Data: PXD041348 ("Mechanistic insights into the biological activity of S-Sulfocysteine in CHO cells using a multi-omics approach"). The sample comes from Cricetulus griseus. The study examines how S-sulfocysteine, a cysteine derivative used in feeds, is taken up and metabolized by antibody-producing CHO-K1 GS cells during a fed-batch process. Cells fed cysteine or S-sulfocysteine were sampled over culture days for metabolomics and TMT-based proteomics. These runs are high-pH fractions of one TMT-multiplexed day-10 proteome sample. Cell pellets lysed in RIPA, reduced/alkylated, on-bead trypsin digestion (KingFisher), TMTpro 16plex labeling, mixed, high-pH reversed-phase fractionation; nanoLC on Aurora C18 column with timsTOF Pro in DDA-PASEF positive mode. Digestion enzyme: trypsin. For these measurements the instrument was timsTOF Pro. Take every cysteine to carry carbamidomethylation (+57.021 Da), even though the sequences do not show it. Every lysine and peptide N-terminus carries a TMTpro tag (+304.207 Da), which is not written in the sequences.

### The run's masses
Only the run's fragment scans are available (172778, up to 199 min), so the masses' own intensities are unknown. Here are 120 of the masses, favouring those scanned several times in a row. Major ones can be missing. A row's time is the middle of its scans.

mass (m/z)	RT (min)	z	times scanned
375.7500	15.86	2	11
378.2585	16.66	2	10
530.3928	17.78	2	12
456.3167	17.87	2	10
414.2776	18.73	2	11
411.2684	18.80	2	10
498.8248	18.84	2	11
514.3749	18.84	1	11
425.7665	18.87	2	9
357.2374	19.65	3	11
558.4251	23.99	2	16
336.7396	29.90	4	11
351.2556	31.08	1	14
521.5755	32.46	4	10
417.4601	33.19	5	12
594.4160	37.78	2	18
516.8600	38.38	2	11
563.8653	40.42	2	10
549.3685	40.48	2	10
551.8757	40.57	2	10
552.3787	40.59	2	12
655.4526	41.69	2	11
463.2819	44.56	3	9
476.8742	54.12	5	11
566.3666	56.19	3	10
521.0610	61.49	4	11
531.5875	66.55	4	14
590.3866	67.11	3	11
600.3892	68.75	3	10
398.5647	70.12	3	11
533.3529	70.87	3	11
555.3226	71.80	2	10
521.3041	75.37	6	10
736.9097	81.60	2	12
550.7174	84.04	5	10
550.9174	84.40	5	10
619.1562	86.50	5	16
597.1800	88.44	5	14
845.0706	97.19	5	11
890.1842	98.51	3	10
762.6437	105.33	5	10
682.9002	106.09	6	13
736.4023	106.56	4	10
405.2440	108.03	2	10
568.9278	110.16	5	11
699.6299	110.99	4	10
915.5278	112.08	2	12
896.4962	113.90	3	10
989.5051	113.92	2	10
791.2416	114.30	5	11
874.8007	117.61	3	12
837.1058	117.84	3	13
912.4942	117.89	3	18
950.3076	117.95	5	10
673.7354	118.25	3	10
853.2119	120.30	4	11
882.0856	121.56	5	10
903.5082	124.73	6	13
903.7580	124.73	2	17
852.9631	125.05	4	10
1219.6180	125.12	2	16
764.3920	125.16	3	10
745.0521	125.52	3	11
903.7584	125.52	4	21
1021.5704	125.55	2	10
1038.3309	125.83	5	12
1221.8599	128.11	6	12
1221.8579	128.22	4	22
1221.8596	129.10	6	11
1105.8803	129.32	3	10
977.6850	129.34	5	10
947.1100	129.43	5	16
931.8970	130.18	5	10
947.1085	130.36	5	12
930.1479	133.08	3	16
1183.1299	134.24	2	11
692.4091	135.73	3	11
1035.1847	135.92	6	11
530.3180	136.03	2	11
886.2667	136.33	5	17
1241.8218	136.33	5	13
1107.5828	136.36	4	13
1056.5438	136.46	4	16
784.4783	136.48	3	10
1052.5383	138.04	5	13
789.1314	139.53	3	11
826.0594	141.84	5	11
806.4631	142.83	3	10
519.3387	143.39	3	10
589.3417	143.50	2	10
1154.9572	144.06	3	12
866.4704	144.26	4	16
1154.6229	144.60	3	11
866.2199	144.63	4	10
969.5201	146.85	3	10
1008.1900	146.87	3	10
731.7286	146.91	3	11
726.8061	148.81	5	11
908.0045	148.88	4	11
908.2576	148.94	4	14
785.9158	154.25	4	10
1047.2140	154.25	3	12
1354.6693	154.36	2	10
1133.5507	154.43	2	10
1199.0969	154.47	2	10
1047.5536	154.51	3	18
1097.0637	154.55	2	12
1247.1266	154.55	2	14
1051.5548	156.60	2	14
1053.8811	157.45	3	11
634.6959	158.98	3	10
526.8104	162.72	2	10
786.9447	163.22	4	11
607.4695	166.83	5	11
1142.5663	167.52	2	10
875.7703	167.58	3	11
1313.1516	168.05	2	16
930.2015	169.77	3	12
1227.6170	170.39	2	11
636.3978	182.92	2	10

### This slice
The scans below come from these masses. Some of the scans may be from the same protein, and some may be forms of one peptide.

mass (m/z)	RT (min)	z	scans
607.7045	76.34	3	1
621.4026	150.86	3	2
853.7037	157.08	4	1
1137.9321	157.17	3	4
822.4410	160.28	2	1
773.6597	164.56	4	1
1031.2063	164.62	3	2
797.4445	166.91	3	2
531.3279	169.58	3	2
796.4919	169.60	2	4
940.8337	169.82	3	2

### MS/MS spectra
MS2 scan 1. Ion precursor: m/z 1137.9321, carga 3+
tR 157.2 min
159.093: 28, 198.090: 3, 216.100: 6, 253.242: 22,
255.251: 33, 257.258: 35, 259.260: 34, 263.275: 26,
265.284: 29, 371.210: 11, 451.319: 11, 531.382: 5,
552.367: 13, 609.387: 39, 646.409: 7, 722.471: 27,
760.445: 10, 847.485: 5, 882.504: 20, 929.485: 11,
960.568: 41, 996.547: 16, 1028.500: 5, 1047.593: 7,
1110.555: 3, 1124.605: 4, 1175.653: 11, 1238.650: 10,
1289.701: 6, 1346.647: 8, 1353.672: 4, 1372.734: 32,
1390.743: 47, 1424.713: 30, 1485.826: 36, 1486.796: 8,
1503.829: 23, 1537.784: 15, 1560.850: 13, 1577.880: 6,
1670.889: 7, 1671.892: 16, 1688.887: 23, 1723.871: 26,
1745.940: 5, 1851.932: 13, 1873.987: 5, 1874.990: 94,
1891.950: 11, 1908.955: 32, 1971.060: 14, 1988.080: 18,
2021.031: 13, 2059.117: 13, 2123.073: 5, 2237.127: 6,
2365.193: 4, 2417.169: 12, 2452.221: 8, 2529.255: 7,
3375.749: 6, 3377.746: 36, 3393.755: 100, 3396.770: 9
Fragment annotation:
- 159.093: Imm-W
- 371.210: internal-WIA
- 451.319: y1
- 531.382: b2
- 552.367: y2
- 609.387: y3
- 646.409: b3
- 722.471: y4
- 760.445: b4
- 847.485: b5
- 882.504: y5
- 960.568: b6
- 996.547: y6
- 1047.593: b7
- 1110.555: y17-17^2
- 1124.605: y7
- 1175.653: b8
- 1238.650: y8
- 1289.701: b9
- 1353.672: y9
- 1372.734: b10-18
- 1390.743: b10
- 1424.713: y10
- 1485.826: b11-18
- 1486.796: b11-17
- 1503.829: b11
- 1537.784: y11
- 1560.850: b12
- 1670.889: b13-18
- 1671.892: b13-17
- 1723.871: y12
- 1851.932: y13
- 1874.990: b14
- 1908.955: y14
- 1971.060: b15-17
- 1988.080: b15
- 2059.117: b16
- 2123.073: y16
- 2237.127: y17
- 2365.193: y18
- 2452.221: y19
Sequence: IIDNSISQNTLGQWIADNQNCLGTK (confident)

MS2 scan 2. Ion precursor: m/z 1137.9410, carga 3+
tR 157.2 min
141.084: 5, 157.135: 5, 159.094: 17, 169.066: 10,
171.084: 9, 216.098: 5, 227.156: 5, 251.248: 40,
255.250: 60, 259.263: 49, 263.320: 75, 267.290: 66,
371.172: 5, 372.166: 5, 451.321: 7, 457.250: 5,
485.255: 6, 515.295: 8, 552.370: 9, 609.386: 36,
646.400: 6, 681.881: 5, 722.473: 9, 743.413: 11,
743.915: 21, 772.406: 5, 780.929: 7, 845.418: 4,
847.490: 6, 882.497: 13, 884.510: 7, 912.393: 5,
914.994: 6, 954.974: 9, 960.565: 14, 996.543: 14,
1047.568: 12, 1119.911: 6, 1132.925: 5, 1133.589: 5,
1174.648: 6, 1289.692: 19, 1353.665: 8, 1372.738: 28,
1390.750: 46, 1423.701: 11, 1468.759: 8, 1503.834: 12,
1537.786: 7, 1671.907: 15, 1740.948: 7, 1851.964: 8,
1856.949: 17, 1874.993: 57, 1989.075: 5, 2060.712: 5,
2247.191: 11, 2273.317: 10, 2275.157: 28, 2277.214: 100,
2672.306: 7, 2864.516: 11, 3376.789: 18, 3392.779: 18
The same precursor as scan 1 and at about the same time. Shared peaks include that scan's y2, y3, y4, y5, y6, y9, y11 and y13.
Fragment annotation:
- 159.094: Imm-W
- 372.166: internal-GQW
- 451.321: y1
- 552.370: y2
- 609.386: y3
- 646.400: b3
- 722.473: y4
- 743.413: b4-17
- 847.490: b5
- 882.497: y5
- 954.974: y14^2
- 960.565: b6
- 996.543: y6
- 1289.692: b9
- 1353.665: y9
- 1372.738: b10-18
- 1390.750: b10
- 1503.834: b11
- 1537.786: y11
- 1671.907: b13-17
- 1851.964: y13
- 1856.949: b14-18
- 1874.993: b14
- 2672.306: b21-18
Sequence: IIDNSISQNTLGQWIADNQNCLGTK (probable)

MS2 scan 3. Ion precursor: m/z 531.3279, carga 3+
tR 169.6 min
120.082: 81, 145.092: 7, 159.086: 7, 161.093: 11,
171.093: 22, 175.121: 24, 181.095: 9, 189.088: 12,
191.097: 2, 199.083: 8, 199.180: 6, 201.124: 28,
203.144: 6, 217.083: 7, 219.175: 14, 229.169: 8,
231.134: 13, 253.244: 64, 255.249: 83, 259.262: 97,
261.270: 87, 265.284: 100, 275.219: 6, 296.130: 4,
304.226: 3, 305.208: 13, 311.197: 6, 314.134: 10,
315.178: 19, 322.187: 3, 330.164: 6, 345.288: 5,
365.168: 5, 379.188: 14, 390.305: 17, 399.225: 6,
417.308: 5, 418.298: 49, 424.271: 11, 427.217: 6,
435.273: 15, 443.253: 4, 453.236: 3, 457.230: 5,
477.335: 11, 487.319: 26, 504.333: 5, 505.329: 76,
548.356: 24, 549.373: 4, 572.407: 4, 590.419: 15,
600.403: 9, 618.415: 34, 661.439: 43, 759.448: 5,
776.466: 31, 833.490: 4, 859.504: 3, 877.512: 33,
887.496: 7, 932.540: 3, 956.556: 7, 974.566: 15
Fragment annotation:
- 120.082: Imm-F
- 175.121: y1
- 189.088: internal-TD-28
- 201.124: internal-SL
- 217.083: internal-TD
- 314.134: internal-PTD
- 322.187: y2
- 330.164: internal-TDL
- 390.305: a1
- 399.225: internal-SLPT
- 418.298: b1
- 427.217: internal-LPTD
- 435.273: y3
- 443.253: internal-TDLL
- 477.335: a2
- 487.319: b2-18
- 505.329: b2
- 548.356: y4
- 590.419: a3
- 600.403: b3-18
- 618.415: b3
- 661.439: y5
- 776.466: y6
- 859.504: y7-18
- 877.512: y7
- 956.556: y8-18
- 974.566: y8
Sequence: LSLPTDLLIFR (confident)

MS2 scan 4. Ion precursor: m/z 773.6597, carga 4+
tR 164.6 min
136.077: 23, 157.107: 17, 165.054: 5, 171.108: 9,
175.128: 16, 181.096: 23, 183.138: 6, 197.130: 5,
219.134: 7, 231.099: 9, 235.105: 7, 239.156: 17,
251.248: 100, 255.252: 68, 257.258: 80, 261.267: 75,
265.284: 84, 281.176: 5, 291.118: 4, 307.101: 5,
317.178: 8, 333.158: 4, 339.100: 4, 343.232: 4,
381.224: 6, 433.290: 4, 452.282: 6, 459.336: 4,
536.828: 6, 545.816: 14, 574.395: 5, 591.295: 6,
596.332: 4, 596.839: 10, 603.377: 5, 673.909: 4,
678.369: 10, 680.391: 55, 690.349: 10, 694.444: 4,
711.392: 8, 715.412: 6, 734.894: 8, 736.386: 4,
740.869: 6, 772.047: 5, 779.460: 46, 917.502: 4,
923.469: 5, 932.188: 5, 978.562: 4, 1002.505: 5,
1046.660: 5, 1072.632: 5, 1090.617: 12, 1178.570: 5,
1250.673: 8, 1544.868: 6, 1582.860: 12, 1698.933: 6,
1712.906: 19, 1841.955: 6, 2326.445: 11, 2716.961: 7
Fragment annotation:
- 136.077: Imm-Y
- 157.107: y1-18
- 452.282: b1
- 545.816: y7^2
- 596.332: y8^2
- 680.391: b3
- 734.894: y10^2
- 779.460: b4
- 1072.632: b7-18
- 1090.617: y7
- 1250.673: b8
- 1712.906: y12
- 1841.955: y13
Sequence: FIDVPTLCEMLNYTPSPSKDR (probable)

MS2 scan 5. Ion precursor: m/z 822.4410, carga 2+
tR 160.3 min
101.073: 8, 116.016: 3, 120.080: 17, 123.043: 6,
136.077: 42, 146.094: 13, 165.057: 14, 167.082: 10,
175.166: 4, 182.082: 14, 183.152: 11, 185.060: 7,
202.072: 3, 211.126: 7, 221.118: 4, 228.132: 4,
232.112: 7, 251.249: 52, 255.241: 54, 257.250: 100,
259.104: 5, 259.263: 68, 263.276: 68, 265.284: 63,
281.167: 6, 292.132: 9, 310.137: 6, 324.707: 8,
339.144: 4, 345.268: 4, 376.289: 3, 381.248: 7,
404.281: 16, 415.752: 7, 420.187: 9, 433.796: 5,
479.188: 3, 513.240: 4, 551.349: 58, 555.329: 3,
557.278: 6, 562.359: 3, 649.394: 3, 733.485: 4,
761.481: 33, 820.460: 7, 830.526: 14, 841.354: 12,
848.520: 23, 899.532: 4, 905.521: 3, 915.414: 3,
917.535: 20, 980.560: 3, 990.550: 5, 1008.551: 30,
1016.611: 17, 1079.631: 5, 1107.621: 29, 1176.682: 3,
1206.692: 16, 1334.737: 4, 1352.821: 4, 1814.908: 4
Fragment annotation:
- 120.080: Imm-F
- 136.077: Imm-Y
- 182.082: y1
- 310.137: y2
- 376.289: a1
- 404.281: b1
- 420.187: y3-18
- 551.349: b2
- 557.278: internal-PLSCV
- 761.481: b4
- 830.526: b5-18
- 848.520: b5
- 980.560: a6
- 990.550: b6-18
- 1008.551: b6
- 1107.621: b7
- 1206.692: b8
- 1334.737: b9
Sequence: VFPLSCVVQQY (confident)

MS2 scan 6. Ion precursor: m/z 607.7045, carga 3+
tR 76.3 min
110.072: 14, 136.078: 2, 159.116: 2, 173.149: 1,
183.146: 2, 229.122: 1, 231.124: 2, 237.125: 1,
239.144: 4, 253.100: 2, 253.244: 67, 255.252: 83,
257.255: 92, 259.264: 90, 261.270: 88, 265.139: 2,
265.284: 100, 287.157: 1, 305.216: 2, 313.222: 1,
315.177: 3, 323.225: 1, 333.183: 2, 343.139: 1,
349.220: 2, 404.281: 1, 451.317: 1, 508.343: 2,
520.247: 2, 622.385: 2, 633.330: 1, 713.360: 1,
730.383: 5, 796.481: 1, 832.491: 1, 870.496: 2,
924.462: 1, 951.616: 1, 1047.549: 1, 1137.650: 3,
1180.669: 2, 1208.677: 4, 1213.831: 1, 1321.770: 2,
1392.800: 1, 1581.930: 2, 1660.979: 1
Fragment annotation:
- 305.216: whole tag
- 404.281: b1
- 451.317: y1
- 508.343: y2
- 622.385: y3
- 870.496: y5
- 951.616: b3
Sequence: VKDTFNGK (probable)

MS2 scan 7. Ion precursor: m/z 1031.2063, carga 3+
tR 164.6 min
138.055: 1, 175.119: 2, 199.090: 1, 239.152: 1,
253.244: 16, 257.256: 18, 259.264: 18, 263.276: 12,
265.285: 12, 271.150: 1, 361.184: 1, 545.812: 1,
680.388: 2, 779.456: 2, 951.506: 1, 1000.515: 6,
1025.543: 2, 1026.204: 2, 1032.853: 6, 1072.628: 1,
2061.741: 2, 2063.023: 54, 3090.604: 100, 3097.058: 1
Same neutral mass as scan 4, at another charge and at about the same time. The peaks in common include that scan's b3, b4 and y7^2.
Fragment annotation:
- 175.119: y1
- 545.812: y7^2
- 680.388: b3
- 779.456: b4
- 1025.543: precursor-17^3
- 1072.628: b7-18
Sequence: FIDVPTLCEMLNYTPSPSKDR (possible)

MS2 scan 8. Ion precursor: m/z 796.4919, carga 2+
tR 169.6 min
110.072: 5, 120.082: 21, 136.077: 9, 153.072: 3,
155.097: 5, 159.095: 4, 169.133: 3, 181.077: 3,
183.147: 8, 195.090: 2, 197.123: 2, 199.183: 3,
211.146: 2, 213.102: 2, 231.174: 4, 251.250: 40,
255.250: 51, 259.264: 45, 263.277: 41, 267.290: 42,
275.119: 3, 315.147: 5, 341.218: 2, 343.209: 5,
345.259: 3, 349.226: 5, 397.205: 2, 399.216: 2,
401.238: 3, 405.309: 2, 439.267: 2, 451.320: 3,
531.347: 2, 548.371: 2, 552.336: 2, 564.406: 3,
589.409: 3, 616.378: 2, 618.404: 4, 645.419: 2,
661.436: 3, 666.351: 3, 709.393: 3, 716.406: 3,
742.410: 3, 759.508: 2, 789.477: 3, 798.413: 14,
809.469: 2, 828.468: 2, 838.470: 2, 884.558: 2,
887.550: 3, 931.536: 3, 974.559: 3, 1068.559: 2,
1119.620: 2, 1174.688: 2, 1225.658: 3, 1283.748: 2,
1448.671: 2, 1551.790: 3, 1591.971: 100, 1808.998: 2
Same neutral mass as scan 3, in a different charge state and at about the same time. The peaks in common include that scan's b3, y5 and y8.
Fragment annotation:
- 120.082: Imm-F
- 439.267: y7^2
- 618.404: b3
- 661.436: y5
- 931.536: b6
- 974.559: y8
- 1174.688: y10
- 1591.971: precursor
Sequence: LSLPTDLLIFR (probable)

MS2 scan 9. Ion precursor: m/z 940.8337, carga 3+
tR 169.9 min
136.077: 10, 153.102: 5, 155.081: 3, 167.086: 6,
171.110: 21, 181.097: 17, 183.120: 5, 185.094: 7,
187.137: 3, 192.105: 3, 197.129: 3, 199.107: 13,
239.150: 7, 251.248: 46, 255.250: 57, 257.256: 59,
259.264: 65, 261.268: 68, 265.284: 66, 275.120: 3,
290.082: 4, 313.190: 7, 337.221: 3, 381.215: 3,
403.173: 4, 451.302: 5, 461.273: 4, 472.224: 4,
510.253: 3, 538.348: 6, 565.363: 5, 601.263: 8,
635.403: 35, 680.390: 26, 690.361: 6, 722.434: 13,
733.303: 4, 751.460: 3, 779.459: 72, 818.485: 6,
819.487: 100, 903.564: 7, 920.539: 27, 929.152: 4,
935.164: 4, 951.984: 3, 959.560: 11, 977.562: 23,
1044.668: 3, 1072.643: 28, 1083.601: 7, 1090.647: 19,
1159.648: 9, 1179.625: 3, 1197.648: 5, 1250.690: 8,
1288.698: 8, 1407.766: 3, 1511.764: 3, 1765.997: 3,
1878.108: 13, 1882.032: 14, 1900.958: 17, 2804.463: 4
Relative to scan 4, the neutral mass is about 271.13 Da lighter. Recurring here: scan 4's b3, b4 and b8. Moved by the same mass: scan 4's y7 to 819.487 (y5 here).
Fragment annotation:
- 136.077: Imm-Y
- 181.097: internal-PT-18
- 197.129: internal-VP
- 199.107: internal-PT
- 290.082: internal-CE
- 472.224: internal-PTLC
- 538.348: y2
- 565.363: b2
- 601.263: internal-PTLCE
- 635.403: y3
- 680.390: b3
- 722.434: y4
- 779.459: b4
- 819.487: y5
- 920.539: y6
- 935.164: precursor-17^3
- 959.560: b6-18
- 977.562: b6
- 1072.643: b7-18
- 1083.601: y7
- 1090.647: b7
- 1179.625: y8-18
- 1197.648: y8
- 1250.690: b8
- 1900.958: b13
Sequence: FIDVPTLCEMLNYTPSPSK (confident)

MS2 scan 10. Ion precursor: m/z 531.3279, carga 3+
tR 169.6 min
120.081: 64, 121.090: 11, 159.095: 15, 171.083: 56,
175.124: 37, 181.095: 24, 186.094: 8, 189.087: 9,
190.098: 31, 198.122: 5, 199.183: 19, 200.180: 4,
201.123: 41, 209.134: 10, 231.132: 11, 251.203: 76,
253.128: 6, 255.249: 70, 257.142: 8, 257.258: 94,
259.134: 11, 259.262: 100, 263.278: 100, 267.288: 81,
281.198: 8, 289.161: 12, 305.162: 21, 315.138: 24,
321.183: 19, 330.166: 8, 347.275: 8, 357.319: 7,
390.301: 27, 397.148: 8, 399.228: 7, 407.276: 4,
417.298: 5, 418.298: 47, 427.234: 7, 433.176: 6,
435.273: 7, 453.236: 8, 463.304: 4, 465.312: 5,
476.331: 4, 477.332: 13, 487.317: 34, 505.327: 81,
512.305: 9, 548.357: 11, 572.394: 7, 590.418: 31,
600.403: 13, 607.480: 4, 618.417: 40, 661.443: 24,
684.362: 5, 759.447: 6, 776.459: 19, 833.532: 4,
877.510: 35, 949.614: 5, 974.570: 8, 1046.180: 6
The same precursor as scan 3 and at about the same time. The peaks in common include scan 3's b2, b3, y3, y4, y5, y6, y7 and y8.
Fragment annotation:
- 120.081: Imm-F
- 305.162: y2-17
- 330.166: internal-TDL
- 390.301: a1
- 399.228: internal-SLPT
- 418.298: b1
- 435.273: y3
- 477.332: a2
- 487.317: b2-18
- 505.327: b2
- 548.357: y4
- 590.418: a3
- 600.403: b3-18
- 618.417: b3
- 661.443: y5
- 759.447: y6-17
- 776.459: y6
- 877.510: y7
- 974.570: y8
Sequence: LSLPTDLLIFR (confident)

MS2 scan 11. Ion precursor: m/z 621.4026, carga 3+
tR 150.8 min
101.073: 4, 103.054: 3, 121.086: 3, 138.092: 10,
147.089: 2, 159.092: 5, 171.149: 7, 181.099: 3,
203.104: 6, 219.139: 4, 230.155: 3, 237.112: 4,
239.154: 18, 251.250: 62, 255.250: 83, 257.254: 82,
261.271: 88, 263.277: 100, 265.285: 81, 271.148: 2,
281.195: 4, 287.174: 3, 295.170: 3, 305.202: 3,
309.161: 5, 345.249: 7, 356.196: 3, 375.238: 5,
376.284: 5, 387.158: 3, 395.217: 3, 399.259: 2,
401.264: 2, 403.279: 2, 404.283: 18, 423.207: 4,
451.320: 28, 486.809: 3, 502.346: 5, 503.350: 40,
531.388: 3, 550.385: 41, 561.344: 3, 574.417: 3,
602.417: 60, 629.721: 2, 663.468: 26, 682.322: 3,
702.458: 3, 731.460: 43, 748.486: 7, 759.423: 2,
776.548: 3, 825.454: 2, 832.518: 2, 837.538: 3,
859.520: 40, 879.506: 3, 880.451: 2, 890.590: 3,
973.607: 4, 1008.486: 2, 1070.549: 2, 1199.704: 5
Fragment annotation:
- 376.284: a1
- 404.283: b1
- 451.320: y1
- 502.346: y6^2
- 503.350: b2
- 550.385: y2
- 574.417: a3
- 602.417: b3
- 663.468: y3
- 731.460: b4
- 776.548: y4
- 859.520: b5
- 890.590: y5
Sequence: VVVEQLNLLVK (confident)

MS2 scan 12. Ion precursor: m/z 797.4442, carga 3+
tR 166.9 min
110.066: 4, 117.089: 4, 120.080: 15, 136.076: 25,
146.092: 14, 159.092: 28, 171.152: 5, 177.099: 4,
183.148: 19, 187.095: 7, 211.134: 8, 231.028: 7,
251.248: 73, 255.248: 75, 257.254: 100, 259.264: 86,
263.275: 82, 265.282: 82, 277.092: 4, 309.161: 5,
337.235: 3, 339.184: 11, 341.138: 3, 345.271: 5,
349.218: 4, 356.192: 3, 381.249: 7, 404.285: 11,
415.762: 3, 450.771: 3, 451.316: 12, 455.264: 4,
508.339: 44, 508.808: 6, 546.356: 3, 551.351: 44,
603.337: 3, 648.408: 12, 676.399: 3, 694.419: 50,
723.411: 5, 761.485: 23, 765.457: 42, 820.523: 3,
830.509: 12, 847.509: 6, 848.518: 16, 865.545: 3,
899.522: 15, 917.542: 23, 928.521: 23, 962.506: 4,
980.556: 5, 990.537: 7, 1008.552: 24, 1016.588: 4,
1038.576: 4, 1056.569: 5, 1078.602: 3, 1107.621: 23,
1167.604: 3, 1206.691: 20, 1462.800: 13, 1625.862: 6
Against scan 5, this peptide measures about 746.44 Da heavier. Shared peaks include scan 5's b1, b2, b4, b5, b6, b7 and b8. Shifted by that mass: scan 5's y1 to 928.521 (y5 here), y2 to 1056.569 (y6 here).
Fragment annotation:
- 120.080: Imm-F
- 136.076: Imm-Y
- 159.092: Imm-W
- 356.192: internal-VQQ
- 404.285: b1
- 451.316: y1
- 455.264: internal-VVQQ
- 508.339: y2
- 551.351: b2
- 648.408: b3
- 694.419: y3
- 761.485: b4
- 765.457: y4
- 820.523: a5
- 830.509: b5-18
- 848.518: b5
- 928.521: y5
- 980.556: a6
- 990.537: b6-18
- 1008.552: b6
- 1056.569: y6
- 1107.621: b7
- 1167.604: y7-17
- 1206.691: b8
- 1462.800: b10
- 1625.862: b11
Sequence: VFPLSCVVQQYAWGK (confident)

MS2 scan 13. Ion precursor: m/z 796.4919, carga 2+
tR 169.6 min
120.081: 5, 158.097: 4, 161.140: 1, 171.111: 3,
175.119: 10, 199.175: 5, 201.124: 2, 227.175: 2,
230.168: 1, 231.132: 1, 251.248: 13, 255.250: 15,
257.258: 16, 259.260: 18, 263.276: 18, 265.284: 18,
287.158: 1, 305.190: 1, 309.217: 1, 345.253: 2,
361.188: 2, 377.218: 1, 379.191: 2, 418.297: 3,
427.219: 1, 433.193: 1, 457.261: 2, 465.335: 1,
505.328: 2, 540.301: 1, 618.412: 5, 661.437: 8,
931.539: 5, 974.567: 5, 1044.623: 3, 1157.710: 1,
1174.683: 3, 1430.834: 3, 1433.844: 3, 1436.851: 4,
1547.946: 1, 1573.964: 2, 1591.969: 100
Same precursor as scan 8 and at about the same time. Shared peaks include scan 8's b3, b6, y5, y8 and y10.
Fragment annotation:
- 120.081: Imm-F
- 175.119: y1
- 418.297: b1
- 505.328: b2
- 618.412: b3
- 661.437: y5
- 931.539: b6
- 974.567: y8
- 1044.623: b7
- 1157.710: b8
- 1174.683: y10
- 1591.969: precursor
Sequence: LSLPTDLLIFR (confident)

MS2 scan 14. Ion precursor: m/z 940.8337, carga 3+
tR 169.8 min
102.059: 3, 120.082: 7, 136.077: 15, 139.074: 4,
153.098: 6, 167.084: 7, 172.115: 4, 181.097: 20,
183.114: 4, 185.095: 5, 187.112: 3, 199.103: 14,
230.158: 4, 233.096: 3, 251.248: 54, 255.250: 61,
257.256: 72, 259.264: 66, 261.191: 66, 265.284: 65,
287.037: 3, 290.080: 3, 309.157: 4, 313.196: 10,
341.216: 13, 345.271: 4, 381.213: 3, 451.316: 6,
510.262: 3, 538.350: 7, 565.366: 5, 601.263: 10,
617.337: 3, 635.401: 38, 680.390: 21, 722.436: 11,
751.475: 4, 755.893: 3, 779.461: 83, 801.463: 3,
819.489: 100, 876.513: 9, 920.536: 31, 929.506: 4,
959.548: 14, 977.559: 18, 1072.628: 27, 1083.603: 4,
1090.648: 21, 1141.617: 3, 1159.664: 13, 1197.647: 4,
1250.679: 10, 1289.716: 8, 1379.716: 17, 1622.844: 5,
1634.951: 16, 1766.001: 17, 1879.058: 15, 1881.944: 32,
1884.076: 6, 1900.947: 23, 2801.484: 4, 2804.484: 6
Same precursor as scan 9 and at about the same time. The peaks in common include that scan's b13, y2, y3, y4, y5, y6, y7 and y8.
Fragment annotation:
- 120.082: Imm-F
- 136.077: Imm-Y
- 290.080: internal-CE
- 451.316: y1
- 538.350: y2
- 565.366: b2
- 601.263: internal-PTLCE
- 635.401: y3
- 680.390: b3
- 722.436: y4
- 779.461: b4
- 819.489: y5
- 876.513: b5
- 920.536: y6
- 959.548: b6-18
- 977.559: b6
- 1072.628: b7-18
- 1083.603: y7
- 1090.648: b7
- 1197.647: y8
- 1250.679: b8
- 1379.716: b9
- 1900.947: b13
Sequence: FIDVPTLCEMLNYTPSPSK (confident)

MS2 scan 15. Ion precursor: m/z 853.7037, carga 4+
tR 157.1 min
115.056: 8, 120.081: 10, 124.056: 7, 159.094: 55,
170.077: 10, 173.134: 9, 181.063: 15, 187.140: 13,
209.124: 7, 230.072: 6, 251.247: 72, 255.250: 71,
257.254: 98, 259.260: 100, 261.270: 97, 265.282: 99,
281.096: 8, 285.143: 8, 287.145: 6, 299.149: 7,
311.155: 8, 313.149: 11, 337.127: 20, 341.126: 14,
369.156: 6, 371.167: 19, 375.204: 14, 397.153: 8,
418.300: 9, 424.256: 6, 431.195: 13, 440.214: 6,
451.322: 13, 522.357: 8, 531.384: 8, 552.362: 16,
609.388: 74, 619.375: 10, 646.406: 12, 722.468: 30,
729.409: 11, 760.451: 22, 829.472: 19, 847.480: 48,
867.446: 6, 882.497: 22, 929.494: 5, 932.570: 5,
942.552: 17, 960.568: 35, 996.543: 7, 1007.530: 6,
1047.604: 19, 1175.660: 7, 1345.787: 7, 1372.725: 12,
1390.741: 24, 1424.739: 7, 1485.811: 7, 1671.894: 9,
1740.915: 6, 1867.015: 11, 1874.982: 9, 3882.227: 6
Same neutral mass as scan 1, at another charge and at about the same time. Recurring here: scan 1's b14, y1, y2, y3, y4, y5, y6 and y10.
Fragment annotation:
- 159.094: Imm-W
- 418.300: b1
- 451.322: y1
- 531.384: b2
- 552.362: y2
- 609.388: y3
- 646.406: b3
- 722.468: y4
- 760.451: b4
- 829.472: b5-18
- 847.480: b5
- 882.497: y5
- 932.570: a6
- 942.552: b6-18
- 960.568: b6
- 996.543: y6
- 1047.604: b7
- 1175.660: b8
- 1372.725: b10-18
- 1390.741: b10
- 1424.739: y10
- 1485.811: b11-18
- 1671.894: b13-17
- 1874.982: b14
Sequence: IIDNSISQNTLGQWIADNQNCLGTK (confident)

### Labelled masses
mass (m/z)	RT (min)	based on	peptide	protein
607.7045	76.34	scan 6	VKDTFNGK	Mpi
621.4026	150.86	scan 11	VVVEQLNLLVK	Mpi
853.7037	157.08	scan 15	IIDNSISQNTLGQWIADNQNCLGTK	Mpi
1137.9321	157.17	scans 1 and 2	IIDNSISQNTLGQWIADNQNCLGTK	Mpi
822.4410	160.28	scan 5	VFPLSCVVQQY	Mpi
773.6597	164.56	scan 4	FIDVPTLCEMLNYTPSPSKDR	Mpi
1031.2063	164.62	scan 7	FIDVPTLCEMLNYTPSPSKDR (uncertain)	Mpi, if the peptide is right
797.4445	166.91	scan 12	VFPLSCVVQQYAWGK	Mpi
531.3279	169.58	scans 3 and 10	LSLPTDLLIFR	Mpi
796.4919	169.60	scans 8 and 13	LSLPTDLLIFR	Mpi
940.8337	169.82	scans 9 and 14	FIDVPTLCEMLNYTPSPSK	Mpi

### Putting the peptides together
- Scans 1, 2, 3, 4, 5, 6, 8, 9, 10, 11, 12, 13, 14 and 15: 8 peptides of Mannose-6-phosphate isomerase (Mpi, G3I837). These scans cover residues 6-20, 61-93, 208-218, 302-322 and 408-418 of its 423 residues. Scan 7 may belong here too.